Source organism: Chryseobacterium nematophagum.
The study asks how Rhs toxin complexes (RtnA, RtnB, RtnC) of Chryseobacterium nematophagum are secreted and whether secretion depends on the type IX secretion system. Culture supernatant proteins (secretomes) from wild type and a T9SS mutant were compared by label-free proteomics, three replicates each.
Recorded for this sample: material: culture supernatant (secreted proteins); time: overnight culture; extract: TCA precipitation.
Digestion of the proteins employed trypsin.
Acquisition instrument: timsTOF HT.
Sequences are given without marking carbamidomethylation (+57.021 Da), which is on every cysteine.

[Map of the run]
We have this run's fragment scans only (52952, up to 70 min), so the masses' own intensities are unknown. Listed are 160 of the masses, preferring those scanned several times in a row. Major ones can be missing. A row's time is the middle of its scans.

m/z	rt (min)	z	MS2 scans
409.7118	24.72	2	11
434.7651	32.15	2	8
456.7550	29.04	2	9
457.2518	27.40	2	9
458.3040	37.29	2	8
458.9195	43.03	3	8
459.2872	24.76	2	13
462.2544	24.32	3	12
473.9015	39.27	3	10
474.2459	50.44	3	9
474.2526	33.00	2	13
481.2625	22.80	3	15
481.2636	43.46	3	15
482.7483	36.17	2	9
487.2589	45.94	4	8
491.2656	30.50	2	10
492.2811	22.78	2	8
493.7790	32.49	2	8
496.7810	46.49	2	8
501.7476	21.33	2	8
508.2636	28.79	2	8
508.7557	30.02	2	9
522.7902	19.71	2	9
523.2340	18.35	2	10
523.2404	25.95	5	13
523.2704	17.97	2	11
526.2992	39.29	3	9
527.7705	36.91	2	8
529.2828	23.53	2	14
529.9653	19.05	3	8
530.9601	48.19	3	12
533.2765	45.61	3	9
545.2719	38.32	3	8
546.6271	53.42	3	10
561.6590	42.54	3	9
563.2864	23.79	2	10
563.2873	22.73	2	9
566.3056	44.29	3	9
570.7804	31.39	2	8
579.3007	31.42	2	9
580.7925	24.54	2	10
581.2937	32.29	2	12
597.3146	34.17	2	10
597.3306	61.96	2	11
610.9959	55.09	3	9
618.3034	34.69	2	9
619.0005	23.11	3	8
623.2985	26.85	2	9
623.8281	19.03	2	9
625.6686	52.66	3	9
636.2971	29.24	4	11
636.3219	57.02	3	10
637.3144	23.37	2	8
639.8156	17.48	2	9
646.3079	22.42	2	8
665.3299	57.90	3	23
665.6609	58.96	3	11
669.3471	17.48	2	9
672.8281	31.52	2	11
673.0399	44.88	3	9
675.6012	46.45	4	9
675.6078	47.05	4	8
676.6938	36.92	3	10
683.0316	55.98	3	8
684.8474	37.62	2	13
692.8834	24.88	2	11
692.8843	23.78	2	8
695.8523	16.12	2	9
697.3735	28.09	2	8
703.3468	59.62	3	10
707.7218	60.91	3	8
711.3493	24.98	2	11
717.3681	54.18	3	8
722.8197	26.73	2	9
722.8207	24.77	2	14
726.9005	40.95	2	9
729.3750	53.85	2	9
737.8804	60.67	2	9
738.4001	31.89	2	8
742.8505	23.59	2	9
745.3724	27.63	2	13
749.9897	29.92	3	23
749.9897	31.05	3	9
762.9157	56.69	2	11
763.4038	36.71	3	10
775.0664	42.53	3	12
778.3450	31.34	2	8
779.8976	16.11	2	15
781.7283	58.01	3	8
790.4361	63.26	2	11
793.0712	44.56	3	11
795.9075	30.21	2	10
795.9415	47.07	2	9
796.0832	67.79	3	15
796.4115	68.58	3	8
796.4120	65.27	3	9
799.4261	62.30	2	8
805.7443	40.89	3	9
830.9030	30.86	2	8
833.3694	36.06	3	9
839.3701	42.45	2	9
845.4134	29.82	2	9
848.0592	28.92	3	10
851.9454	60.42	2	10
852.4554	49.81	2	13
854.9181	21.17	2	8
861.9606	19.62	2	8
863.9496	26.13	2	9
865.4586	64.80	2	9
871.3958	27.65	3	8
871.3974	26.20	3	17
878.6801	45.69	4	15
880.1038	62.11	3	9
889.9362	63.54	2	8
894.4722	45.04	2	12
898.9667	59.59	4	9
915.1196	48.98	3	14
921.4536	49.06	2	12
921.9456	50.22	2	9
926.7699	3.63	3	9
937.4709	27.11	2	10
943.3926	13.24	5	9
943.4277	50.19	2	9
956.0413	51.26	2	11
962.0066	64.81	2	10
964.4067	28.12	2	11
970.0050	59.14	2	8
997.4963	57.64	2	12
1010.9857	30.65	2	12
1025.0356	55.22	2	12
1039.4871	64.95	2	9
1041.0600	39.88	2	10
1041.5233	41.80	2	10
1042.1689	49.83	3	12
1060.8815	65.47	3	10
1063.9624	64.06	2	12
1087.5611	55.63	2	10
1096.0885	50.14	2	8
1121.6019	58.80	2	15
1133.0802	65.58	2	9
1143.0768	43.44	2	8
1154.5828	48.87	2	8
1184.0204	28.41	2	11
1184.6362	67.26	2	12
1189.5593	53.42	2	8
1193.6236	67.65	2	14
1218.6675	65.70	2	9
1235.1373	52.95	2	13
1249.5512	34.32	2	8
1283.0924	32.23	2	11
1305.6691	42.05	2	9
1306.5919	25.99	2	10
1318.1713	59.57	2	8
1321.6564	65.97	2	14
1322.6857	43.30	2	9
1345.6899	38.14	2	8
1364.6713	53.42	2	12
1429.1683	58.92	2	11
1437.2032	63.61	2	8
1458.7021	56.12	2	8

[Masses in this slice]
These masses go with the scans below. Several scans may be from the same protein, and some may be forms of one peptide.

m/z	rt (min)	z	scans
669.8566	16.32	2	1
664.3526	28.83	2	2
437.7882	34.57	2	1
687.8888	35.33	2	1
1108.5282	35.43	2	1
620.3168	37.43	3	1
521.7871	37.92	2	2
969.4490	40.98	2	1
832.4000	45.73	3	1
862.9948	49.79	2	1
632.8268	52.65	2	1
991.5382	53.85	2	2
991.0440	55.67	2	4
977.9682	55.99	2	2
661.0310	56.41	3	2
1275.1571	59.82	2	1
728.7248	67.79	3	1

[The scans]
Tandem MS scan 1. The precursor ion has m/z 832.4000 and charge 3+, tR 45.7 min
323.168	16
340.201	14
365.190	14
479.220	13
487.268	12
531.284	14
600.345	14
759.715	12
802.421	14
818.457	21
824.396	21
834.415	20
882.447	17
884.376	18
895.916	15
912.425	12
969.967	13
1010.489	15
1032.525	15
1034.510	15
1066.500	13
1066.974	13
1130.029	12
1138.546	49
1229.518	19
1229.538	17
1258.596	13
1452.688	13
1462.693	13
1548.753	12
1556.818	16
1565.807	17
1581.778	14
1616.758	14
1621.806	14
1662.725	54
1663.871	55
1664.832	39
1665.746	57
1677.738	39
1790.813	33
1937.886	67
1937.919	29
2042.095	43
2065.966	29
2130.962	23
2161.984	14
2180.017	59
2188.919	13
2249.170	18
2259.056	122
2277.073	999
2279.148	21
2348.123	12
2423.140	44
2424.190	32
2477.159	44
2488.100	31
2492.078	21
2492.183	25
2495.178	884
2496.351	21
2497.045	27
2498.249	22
What each peak is:
mz,ion
365.190,y3 +MSK
884.376,y7
1229.538,y10 +GCK
1677.738,y14
1790.813,y15 +L
895.916,y15++
1937.886,y16 +F
2065.966,y17 +K
2180.017,y18 +N
2277.073,y19 +P
818.457,b7
2130.962,b18
2161.984,y18-H2O
2259.056,y19-H2O
1130.029,y19-H2O++
2495.178,parent
340.201,PNK internal
487.268,FPNK internal
Interpretation: AFPNKFLAFTEGCKEQFDMSK - 90%

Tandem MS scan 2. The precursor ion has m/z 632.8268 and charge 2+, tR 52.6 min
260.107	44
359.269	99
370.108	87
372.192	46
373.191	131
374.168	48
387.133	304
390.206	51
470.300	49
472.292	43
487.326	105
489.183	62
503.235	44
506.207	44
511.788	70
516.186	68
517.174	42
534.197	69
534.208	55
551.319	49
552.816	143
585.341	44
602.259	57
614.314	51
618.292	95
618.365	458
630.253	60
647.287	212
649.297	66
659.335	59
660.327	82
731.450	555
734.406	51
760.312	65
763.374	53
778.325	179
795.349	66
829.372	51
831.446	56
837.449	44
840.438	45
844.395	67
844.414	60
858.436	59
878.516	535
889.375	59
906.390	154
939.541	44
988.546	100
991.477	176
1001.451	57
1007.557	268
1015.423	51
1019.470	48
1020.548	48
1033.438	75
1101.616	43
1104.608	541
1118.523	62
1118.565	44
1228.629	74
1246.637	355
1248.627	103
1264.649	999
What each peak is:
mz,ion
359.269,y3 +LVK
487.326,y4 +Q
618.365,y5 +M
731.450,y6 +L
878.516,y7 +F
1007.557,y8 +E
1104.608,y9 +P
552.816,y9++
387.133,b3 +CPE
534.197,b4 +F
647.287,b5 +L
778.325,b6 +M
906.390,b7 +Q
1019.470,b8 +L
1118.523,b9 +V
470.300,y4-NH3
516.186,b4-H2O
760.312,b6-H2O
889.375,b7-NH3
1001.451,b8-H2O
506.207,a4
991.477,a8
1264.649,parent
260.107,MQ internal
372.192,EFL-H2O internal
373.191,LMQ internal
390.206,EFL internal
618.292,PEFLM internal
Interpretation: CPEFLMQLVK - 99%

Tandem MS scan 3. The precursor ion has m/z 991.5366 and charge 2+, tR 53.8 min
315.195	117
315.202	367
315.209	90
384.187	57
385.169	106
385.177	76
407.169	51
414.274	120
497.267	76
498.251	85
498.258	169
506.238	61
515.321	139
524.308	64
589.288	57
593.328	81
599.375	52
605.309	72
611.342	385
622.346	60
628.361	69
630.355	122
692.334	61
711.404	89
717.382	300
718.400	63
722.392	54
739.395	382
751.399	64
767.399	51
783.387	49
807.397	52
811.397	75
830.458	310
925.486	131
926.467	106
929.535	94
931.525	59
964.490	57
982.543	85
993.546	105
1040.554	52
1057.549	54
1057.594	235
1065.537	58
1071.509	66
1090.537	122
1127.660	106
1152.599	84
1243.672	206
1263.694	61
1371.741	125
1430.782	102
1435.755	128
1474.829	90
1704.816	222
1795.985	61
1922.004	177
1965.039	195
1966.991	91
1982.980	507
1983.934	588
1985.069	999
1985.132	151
What each peak is:
mz,ion
315.202,y3 +PAK
414.274,y4 +V
515.321,y5 +T
630.355,y6 +N(deam)
717.382,y7 +S
830.458,y8 +L
929.535,y9 +V
1057.594,y10 +Q
1243.672,y11 +W
622.346,y11++
1371.741,y12 +Q
385.169,b4
498.258,b5 +I
611.342,b6 +L
739.395,b7 +Q
925.486,b8 +W
1152.599,b10 +QV
1040.554,y10-NH3
593.328,b6-H2O
711.404,a7
982.543,parent-H2O++
524.308,PAQ(deam)IL internal
Interpretation: SPAQ(deam)ILQWQVLSN(deam)TVPAK - 95%

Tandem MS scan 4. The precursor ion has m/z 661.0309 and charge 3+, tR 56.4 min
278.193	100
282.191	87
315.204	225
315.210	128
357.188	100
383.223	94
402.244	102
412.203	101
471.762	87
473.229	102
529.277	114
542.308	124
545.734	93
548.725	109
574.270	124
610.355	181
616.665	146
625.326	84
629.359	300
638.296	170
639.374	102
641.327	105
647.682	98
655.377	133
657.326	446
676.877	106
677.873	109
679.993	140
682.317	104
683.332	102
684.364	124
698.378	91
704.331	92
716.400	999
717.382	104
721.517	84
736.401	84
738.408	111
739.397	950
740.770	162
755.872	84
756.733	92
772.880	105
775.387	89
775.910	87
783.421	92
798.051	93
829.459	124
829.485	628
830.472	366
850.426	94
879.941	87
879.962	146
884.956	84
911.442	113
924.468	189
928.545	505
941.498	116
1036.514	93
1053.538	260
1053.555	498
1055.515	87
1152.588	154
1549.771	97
Against scan 3, the neutral mass is about 0.99 Da lighter. The peaks in common include that scan's b7, b10 and y3. Shifted by that mass: that scan's b6 to 610.355, y6 to 629.359, y7 to 716.400, y8 to 829.485, y9 to 928.545.
What each peak is:
mz,ion
315.204,y3 +PAK
629.359,y6 +NTV
716.400,y7 +S
829.485,y8 +L
928.545,y9 +V
610.355,b6
739.397,b7 +Q(deam)
1053.538,b9 +WQ
1152.588,b10 +V
698.378,y7-H2O
1036.514,b9-NH3
1549.771,b14-H2O
Interpretation: SPAQILQ(deam)WQVLSNTVPAK - 80% or SPAQILQWQ(deam)VLSNTVPAK - 5%
Same sequence; the site is what is uncertain.

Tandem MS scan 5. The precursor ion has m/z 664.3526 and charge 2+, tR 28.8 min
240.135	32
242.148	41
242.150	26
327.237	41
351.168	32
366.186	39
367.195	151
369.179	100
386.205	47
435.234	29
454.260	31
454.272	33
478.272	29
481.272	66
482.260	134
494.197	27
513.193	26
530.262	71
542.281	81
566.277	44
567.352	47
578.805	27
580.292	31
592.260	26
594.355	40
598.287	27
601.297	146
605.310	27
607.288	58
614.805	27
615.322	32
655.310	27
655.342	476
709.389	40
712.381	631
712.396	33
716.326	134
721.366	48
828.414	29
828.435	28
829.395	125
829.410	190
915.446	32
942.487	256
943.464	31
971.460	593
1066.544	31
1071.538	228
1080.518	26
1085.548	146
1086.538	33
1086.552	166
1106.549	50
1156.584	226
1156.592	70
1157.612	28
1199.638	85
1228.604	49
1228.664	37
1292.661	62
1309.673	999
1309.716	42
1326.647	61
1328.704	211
What each peak is:
mz,ion
367.195,y3 +YGK
530.262,y4 +Y
601.297,y5 +A
716.326,y6 +D
829.410,y7 +I
942.487,y8 +I
1071.538,y9 +E
1199.638,y10 +K
386.205,b3 +QKE
240.135,b2-NH3
369.179,b3-NH3
482.260,b4-NH3
709.389,b6-H2O
1106.549,b9-H2O
655.342,parent-H2O++
Interpretation: QKEIIDAYYGK - 99%

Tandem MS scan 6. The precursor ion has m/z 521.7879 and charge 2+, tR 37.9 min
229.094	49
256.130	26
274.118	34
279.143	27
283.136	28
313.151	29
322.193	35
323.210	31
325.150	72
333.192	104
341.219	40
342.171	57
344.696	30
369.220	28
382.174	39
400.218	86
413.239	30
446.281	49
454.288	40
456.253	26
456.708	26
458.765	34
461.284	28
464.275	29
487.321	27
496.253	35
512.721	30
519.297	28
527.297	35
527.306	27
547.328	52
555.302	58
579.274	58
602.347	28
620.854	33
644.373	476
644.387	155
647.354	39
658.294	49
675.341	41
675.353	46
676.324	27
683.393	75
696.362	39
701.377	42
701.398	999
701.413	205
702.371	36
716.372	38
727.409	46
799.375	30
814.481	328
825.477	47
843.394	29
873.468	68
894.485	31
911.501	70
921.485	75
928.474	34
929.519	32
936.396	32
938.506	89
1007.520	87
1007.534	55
What each peak is:
mz,ion
333.192,y2 +WK
446.281,y3 +L
547.328,y4 +T
644.373,y5 +P
701.398,y6 +G
814.481,y7 +L
229.094,b2 +NN
342.171,b3 +L
496.253,b5 +GP
683.393,y6-H2O
911.501,y8-NH3
456.253,y8-NH3++
325.150,b3-NH3
382.174,b4-NH3
256.130,GPT internal
Interpretation: NNLGPTLWK - 99%

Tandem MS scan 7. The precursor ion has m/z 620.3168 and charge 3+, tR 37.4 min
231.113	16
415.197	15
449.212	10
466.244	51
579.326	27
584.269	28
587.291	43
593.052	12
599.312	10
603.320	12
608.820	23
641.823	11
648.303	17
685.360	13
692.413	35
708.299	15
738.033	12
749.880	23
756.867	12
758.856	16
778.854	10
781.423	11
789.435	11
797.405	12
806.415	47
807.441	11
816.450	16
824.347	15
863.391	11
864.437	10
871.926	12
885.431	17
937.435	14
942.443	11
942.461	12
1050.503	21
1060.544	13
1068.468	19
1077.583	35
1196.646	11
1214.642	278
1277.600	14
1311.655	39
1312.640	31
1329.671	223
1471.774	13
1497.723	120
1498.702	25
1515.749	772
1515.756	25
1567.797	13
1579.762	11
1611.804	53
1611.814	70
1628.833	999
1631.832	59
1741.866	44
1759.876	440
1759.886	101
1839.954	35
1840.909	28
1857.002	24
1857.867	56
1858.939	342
What each peak is:
mz,ion
466.244,y3 +YQR
579.326,y4 +I
692.413,y5 +L
807.441,y6 +D
1077.583,y8 +NR
1214.642,y9 +H
1329.671,y10 +D
1515.749,y11 +W
1628.833,y12 +I
1759.876,y13 +M
584.269,b9++
449.212,y3-NH3
789.435,y6-H2O
599.312,y9-NH3++
1311.655,y10-H2O
1312.640,y10-NH3
1611.804,y12-NH3
1741.866,y13-H2O
871.926,y13-NH3++
1858.939,parent
415.197,IWD internal
Interpretation: VMIWDHNRDLIYQR - 99%

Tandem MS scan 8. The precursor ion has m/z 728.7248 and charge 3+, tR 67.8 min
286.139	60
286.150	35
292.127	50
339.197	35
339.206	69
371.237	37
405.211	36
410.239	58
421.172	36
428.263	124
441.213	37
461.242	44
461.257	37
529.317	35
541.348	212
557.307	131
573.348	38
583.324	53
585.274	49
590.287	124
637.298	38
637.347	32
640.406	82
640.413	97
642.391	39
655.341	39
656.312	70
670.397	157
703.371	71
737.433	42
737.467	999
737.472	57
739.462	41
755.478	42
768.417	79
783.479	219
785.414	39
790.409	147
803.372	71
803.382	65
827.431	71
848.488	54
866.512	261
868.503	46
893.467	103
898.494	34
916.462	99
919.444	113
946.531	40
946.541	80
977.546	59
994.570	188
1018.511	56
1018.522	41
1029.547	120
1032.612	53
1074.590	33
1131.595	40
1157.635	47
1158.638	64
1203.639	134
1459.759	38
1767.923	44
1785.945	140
What each peak is:
mz,ion
461.242,y4
590.287,y5 +E
703.371,y6 +L
790.409,y7 +S
919.444,y8 +E
1018.522,y9 +V
1131.595,y10 +I
893.467,y18++
286.139,b3 +DGL
286.150,y2-NH3
1767.923,y18-H2O
Interpretation: DGLIPSGGAATLIVESLESAQR - 90%

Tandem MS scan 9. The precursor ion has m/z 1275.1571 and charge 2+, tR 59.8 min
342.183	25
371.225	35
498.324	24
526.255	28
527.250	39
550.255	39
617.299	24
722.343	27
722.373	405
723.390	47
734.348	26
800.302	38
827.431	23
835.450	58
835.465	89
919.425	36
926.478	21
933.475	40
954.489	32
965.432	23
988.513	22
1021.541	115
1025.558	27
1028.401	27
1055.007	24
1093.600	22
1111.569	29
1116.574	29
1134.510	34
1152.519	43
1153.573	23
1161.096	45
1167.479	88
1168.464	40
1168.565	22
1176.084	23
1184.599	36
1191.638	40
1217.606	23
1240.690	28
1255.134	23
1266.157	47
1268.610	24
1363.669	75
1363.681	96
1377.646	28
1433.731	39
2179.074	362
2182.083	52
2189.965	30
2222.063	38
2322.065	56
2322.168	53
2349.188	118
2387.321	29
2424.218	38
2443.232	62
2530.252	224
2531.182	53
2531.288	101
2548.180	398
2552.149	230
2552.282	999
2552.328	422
What each peak is:
mz,ion
526.255,y4
722.373,y6 +PV
835.450,y7 +L
1021.541,y8 +W
1191.638,y10 +GI
1433.731,y12 +NQ
2179.074,y18
2349.188,y20 +GI
371.225,b4
1116.574,b10
1266.157,parent-H2O++
Interpretation: SIGIPYNEIENQGIWLPVSEYK - 90%

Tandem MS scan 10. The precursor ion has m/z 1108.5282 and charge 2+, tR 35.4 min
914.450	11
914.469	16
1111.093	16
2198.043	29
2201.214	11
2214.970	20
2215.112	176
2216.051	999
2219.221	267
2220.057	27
What each peak is:
mz,ion
914.450,y9
2216.051,parent
Interpretation: DIDYINAHATSTPIGDANEAK - 60%

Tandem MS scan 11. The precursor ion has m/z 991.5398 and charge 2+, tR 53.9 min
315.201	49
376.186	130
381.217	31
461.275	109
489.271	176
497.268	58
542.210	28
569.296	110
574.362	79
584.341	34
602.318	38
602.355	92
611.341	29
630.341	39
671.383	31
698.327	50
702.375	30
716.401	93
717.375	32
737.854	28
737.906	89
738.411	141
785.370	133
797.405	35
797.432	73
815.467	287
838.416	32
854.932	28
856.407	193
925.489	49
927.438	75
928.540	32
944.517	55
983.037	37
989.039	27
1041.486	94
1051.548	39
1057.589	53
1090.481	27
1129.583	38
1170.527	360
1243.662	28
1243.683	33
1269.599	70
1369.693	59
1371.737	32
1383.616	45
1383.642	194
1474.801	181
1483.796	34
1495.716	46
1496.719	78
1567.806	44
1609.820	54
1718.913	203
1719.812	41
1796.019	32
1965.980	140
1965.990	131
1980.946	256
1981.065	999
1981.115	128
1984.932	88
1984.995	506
Same neutral mass and time as scan 3, whose b6, b8, y3, y6, y7, y10, y11 and y12 recur. So this is probably the same peptide, although on its own this scan gives no match.
What each peak is: no ion series assigned
Interpretation: unidentified

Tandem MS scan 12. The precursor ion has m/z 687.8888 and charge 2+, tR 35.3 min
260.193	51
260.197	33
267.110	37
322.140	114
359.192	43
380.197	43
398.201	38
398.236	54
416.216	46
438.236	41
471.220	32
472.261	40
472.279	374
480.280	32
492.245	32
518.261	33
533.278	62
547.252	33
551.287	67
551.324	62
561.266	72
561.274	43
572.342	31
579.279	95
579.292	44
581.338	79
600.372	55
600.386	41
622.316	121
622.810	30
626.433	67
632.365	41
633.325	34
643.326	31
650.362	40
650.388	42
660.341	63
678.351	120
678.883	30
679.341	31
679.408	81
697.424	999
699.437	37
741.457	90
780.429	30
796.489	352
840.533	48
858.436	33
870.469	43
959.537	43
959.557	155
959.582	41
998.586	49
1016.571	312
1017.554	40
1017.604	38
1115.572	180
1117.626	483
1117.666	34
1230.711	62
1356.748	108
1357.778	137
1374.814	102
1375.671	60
What each peak is:
mz,ion
260.197,y2 +LK
472.279,y4 +PD
600.372,y5 +K
697.424,y6 +P
796.489,y7 +V
959.557,y8 +Y
480.280,y8++
1016.571,y9 +G
1117.626,y10 +T
1230.711,y11 +L
359.192,b4
416.216,b5 +G
579.279,b6 +Y
678.351,b7 +V
1115.572,b11
679.408,y6-H2O
398.201,b5-H2O
561.266,b6-H2O
660.341,b7-H2O
551.287,a6
678.883,parent-H2O++
322.140,TGY internal
438.236,PKPD internal
Interpretation: SGLTGYVPKPDLK - 99%

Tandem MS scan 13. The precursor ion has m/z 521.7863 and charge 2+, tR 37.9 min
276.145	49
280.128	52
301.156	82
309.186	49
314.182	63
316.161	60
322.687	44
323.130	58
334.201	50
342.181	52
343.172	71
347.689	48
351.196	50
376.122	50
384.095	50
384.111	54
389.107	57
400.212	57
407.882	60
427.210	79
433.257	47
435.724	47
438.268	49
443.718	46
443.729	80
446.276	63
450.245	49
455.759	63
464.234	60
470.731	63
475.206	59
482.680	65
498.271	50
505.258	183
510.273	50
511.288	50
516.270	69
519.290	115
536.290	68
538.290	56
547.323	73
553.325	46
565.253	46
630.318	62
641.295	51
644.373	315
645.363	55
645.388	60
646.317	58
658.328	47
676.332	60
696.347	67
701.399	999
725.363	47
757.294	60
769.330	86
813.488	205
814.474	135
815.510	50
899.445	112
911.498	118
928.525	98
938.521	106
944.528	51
Same precursor as scan 6 and at about the same time. Shared peaks include scan 6's b3, y3, y4, y5, y6 and y7.
What each peak is:
mz,ion
446.276,y3 +LWK
547.323,y4 +T
644.373,y5 +P
322.687,y5++
701.399,y6 +G
351.196,y6++
814.474,y7 +L
928.525,y8 +N
342.181,b3 +NNL
316.161,y2-NH3
911.498,y8-NH3
455.759,y8-H2O++
314.182,a3
498.271,PTLW internal
Interpretation: NNLGPTLWK - 99%

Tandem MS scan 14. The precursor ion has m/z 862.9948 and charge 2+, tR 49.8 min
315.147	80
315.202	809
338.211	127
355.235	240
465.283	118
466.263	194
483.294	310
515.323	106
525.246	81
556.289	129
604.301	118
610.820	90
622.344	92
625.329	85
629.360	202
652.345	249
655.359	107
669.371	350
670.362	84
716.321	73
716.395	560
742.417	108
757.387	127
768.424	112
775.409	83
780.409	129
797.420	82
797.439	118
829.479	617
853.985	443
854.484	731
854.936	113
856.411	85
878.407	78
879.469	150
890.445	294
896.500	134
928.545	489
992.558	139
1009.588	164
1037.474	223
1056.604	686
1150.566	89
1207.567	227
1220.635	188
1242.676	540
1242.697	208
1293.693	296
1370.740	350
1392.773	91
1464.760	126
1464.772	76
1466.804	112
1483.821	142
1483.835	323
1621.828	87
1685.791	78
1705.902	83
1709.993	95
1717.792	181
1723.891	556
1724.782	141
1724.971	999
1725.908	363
What each peak is:
mz,ion
315.202,y3 +PAK
515.323,y5 +TV
629.360,y6 +N
716.395,y7 +S
829.479,y8 +L
928.545,y9 +V
1056.604,y10 +Q
1242.676,y11 +W
1370.740,y12 +Q
1483.821,y13 +L
742.417,y13++
355.235,b3 +QIL
483.294,b4 +Q
669.371,b5 +W
797.439,b6 +Q
896.500,b7 +V
1009.588,b8 +L
1466.804,y13-NH3
338.211,b3-NH3
465.283,b4-H2O
466.263,b4-NH3
652.345,b5-NH3
780.409,b6-NH3
879.469,b7-NH3
992.558,b8-NH3
1293.693,b11-H2O
1392.773,b12-H2O
853.985,parent-H2O++
854.484,parent-NH3++
1724.971,parent
315.147,QW internal
556.289,LQWQ internal
Interpretation: QILQWQVLSNTVPAK - 99%

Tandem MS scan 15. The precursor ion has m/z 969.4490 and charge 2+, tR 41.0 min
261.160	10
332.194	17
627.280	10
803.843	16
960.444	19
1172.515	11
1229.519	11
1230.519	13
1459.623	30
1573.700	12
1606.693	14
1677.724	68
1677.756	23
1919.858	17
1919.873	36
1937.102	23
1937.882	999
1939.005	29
Compared with scan 1, the neutral mass is about 557.29 Da lighter. The peaks in common include that scan's y10 and y14. Shifted by that mass: scan 1's b7 to 261.160 (b2 here), b18 to 1573.700 (b13 here).
What each peak is:
mz,ion
627.280,y5
1172.515,y9
1229.519,y10 +G
1459.623,y12 +TE
1606.693,y13 +F
803.843,y13++
1677.724,y14 +A
261.160,b2 +FL
332.194,b3 +A
1573.700,b13
960.444,parent-H2O++
1937.882,parent
1230.519,y10 M+1
Interpretation: FLAFTEGCKEQFDMSK - 90%

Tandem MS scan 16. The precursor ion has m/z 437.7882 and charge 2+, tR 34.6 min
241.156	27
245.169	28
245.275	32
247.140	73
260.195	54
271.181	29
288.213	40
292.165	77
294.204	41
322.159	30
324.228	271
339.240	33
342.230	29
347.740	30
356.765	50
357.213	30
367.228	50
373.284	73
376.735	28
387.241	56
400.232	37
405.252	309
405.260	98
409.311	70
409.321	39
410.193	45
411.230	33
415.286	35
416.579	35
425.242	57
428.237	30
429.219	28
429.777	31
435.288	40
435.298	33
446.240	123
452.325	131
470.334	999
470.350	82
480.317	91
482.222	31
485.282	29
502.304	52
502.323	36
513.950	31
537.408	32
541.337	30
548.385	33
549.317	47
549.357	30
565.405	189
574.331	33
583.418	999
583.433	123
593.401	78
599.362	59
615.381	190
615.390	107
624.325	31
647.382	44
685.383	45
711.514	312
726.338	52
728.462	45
What each peak is:
mz,ion
260.195,y2 +IK
373.284,y3 +L
470.334,y4 +P
583.418,y5 +I
711.514,y6 +K
292.165,b2 +YK
405.252,b3 +I
502.304,b4 +P
615.390,b5 +L
728.462,b6 +I
452.325,y4-H2O
387.241,b3-H2O
485.282,b4-NH3
324.228,IPL internal
339.240,KIP internal
Interpretation: YKIPLIK - 90%

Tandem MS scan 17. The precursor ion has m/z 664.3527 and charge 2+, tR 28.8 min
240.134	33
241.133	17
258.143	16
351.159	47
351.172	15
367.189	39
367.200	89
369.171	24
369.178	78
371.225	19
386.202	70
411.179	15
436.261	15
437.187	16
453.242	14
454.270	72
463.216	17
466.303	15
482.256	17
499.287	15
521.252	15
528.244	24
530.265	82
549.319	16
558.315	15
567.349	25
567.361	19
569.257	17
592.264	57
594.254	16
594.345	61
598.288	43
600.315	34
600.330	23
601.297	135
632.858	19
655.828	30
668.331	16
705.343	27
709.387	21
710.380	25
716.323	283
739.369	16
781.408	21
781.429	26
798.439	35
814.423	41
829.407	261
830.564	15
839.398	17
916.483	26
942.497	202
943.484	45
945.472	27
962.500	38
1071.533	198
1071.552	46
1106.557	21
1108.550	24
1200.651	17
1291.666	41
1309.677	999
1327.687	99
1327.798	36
Same precursor as scan 5 and at about the same time. The peaks in common include scan 5's b3, y3, y4, y5, y6, y7, y8 and y9.
What each peak is:
mz,ion
367.200,y3 +YGK
530.265,y4 +Y
601.297,y5 +A
716.323,y6 +D
829.407,y7 +I
942.497,y8 +I
1071.533,y9 +E
600.315,y10++ +K
386.202,b3 +QKE
499.287,b4 +I
798.439,b7 +IDA
240.134,b2-NH3
369.178,b3-NH3
482.256,b4-NH3
709.387,b6-H2O
710.380,b6-NH3
781.408,b7-NH3
943.484,b8-H2O
1106.557,b9-H2O
655.828,parent-NH3++
1327.687,parent
258.143,KE internal
463.216,IDAY internal
Interpretation: QKEIIDAYYGK - 99%

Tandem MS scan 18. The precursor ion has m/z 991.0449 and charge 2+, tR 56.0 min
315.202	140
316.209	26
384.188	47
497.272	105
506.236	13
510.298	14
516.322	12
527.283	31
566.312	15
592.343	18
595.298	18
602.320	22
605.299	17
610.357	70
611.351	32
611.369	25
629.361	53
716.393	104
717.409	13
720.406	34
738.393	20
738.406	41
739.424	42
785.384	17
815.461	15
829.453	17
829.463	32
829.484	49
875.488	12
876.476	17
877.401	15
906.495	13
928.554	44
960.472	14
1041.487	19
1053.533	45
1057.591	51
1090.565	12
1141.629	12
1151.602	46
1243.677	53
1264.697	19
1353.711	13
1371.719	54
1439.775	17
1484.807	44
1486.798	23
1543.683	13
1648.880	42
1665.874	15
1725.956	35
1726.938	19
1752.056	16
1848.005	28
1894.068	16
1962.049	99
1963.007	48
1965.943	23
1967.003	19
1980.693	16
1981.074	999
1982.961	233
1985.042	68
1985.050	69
Relative to scan 3, this peptide measures about 0.98 Da lighter. The peaks in common include that scan's y3, y10, y11 and y12. Shifted by that mass: that scan's b4 to 384.188, b5 to 497.272, b6 to 610.357, b7 to 738.406, y6 to 629.361.
What each peak is:
mz,ion
315.202,y3 +PAK
629.361,y6 +NTV
716.393,y7 +S
829.484,y8 +L
928.554,y9 +V
1057.591,y10 +Q(deam)
1243.677,y11 +W
1371.719,y12 +Q
1484.807,y13 +L
1725.956,y15 +QI
1894.068,y17 +PA
384.188,b4
497.272,b5 +I
610.357,b6 +L
738.406,b7 +Q
1053.533,b9 +WQ(deam)
611.351,y6-H2O
1353.711,y12-H2O
592.343,b6-H2O
720.406,b7-H2O
906.495,b8-H2O
1648.880,b15-H2O
1981.074,parent
Interpretation: SPAQILQWQ(deam)VLSNTVPAK - 99%

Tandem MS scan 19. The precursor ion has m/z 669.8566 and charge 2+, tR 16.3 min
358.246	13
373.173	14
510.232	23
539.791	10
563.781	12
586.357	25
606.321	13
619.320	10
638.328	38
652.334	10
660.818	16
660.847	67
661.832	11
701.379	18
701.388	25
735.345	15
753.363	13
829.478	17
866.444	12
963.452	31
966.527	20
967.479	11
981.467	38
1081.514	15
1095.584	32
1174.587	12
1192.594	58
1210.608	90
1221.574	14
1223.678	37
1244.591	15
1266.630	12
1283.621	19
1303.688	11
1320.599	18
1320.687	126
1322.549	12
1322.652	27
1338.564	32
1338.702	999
What each peak is: no ion series assigned
Interpretation: unknown

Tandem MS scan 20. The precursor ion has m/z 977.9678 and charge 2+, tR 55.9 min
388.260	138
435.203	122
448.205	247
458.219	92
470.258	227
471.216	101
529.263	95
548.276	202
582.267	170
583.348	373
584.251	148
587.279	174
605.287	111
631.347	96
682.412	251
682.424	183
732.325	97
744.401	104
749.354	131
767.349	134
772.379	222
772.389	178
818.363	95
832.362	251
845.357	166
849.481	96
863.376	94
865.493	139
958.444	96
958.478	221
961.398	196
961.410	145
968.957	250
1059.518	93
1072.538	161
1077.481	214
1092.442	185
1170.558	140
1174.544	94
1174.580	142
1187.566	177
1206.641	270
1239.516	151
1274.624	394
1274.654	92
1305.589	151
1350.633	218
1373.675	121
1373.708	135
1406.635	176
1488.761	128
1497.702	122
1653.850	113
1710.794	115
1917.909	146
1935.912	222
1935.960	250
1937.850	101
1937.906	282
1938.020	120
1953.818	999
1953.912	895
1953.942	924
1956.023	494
What each peak is:
mz,ion
772.389,y6
958.478,y7 +W
1059.518,y8 +T
1187.566,y9 +Q
1350.633,y10 +Y
1497.702,y11 +F
749.354,y11++
458.219,b4
605.287,b5 +F
471.216,y7-NH3++
1170.558,y9-NH3
587.279,b5-H2O
968.957,parent-H2O++
Interpretation: LENTFYQTWADYYIK - 90%
Probably co-isolated: DLLQLVTTNNVNALENGK [z=2] - b4 470.258, b6 682.412, y10 1072.538, y12 1274.624

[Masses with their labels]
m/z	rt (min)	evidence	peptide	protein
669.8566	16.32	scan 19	unassigned	-
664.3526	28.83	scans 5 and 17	QKEIIDAYYGK	Glycosyl hydrolase (A0A3M7TL98)
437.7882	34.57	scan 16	YKIPLIK	Glycosyl hydrolase (A0A3M7TL98)
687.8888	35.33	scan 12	SGLTGYVPKPDLK	3-oxoacyl-[acyl-carrier-protein] synthase 1 (A0A3M7LEP5)
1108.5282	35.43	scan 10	DIDYINAHATSTPIGDANEAK (uncertain)	3-oxoacyl-[acyl-carrier-protein] synthase 1 (A0A3M7LEP5), if the peptide is right
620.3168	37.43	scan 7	VMIWDHNRDLIYQR	Glycosyl hydrolase (A0A3M7TL98)
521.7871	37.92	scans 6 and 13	NNLGPTLWK	Glycosyl hydrolase (A0A3M7TL98)
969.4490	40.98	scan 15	FLAFTEGCKEQFDMSK	Glycosyl hydrolase (A0A3M7TL98)
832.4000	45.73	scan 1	AFPNKFLAFTEGCKEQFDMSK	Glycosyl hydrolase (A0A3M7TL98)
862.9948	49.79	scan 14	QILQWQVLSNTVPAK	CSN3 of Bos taurus, a contaminant
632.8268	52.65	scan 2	CPEFLMQLVK	Acyl-CoA thioesterase (A0A3M7LE41)
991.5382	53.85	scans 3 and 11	SPAQ(deam)ILQWQVLSN(deam)TVPAK	CSN3 of Bos taurus, a contaminant
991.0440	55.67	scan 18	SPAQILQWQ(deam)VLSNTVPAK	CSN3 of Bos taurus, a contaminant
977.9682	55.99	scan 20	LENTFYQTWADYYIK	Glycosyl hydrolase (A0A3M7TL98)
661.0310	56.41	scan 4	SPAQILQ(deam)WQVLSNTVPAK (site uncertain)	CSN3 of Bos taurus, a contaminant
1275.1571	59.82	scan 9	SIGIPYNEIENQGIWLPVSEYK	Acyl-CoA thioesterase (A0A3M7LE41)
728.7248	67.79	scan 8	DGLIPSGGAATLIVESLESAQR	3-oxoacyl-[acyl-carrier-protein] synthase 1 (A0A3M7LEP5)

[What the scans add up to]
- Scans 1, 5, 6, 7, 13, 15, 16, 17 and 20: 7 peptides of Glycosyl hydrolase (D1631_10205, A0A3M7TL98). These scans cover residues 101-111, 154-160, 195-209, 252-260, 268-281 and 322-342 of its 481 residues.
- Scans 2 and 9: 2 peptides of Acyl-CoA thioesterase (D1632_09095, A0A3M7LE41). These scans cover residues 40-61 and 122-131 of its 136 residues.
- Scans 3, 4, 14 and 18: 2 peptides of Kappa-casein (CSN3, P02668, Bos taurus), a common contaminant. These scans cover residues 90-107 of its 190 residues.
- Scans 8 and 12: 2 peptides of 3-oxoacyl-[acyl-carrier-protein] synthase 1 (D1632_00815, A0A3M7LEP5). These scans cover residues 48-60 and 227-248 of its 407 residues. Scan 10 may belong here too.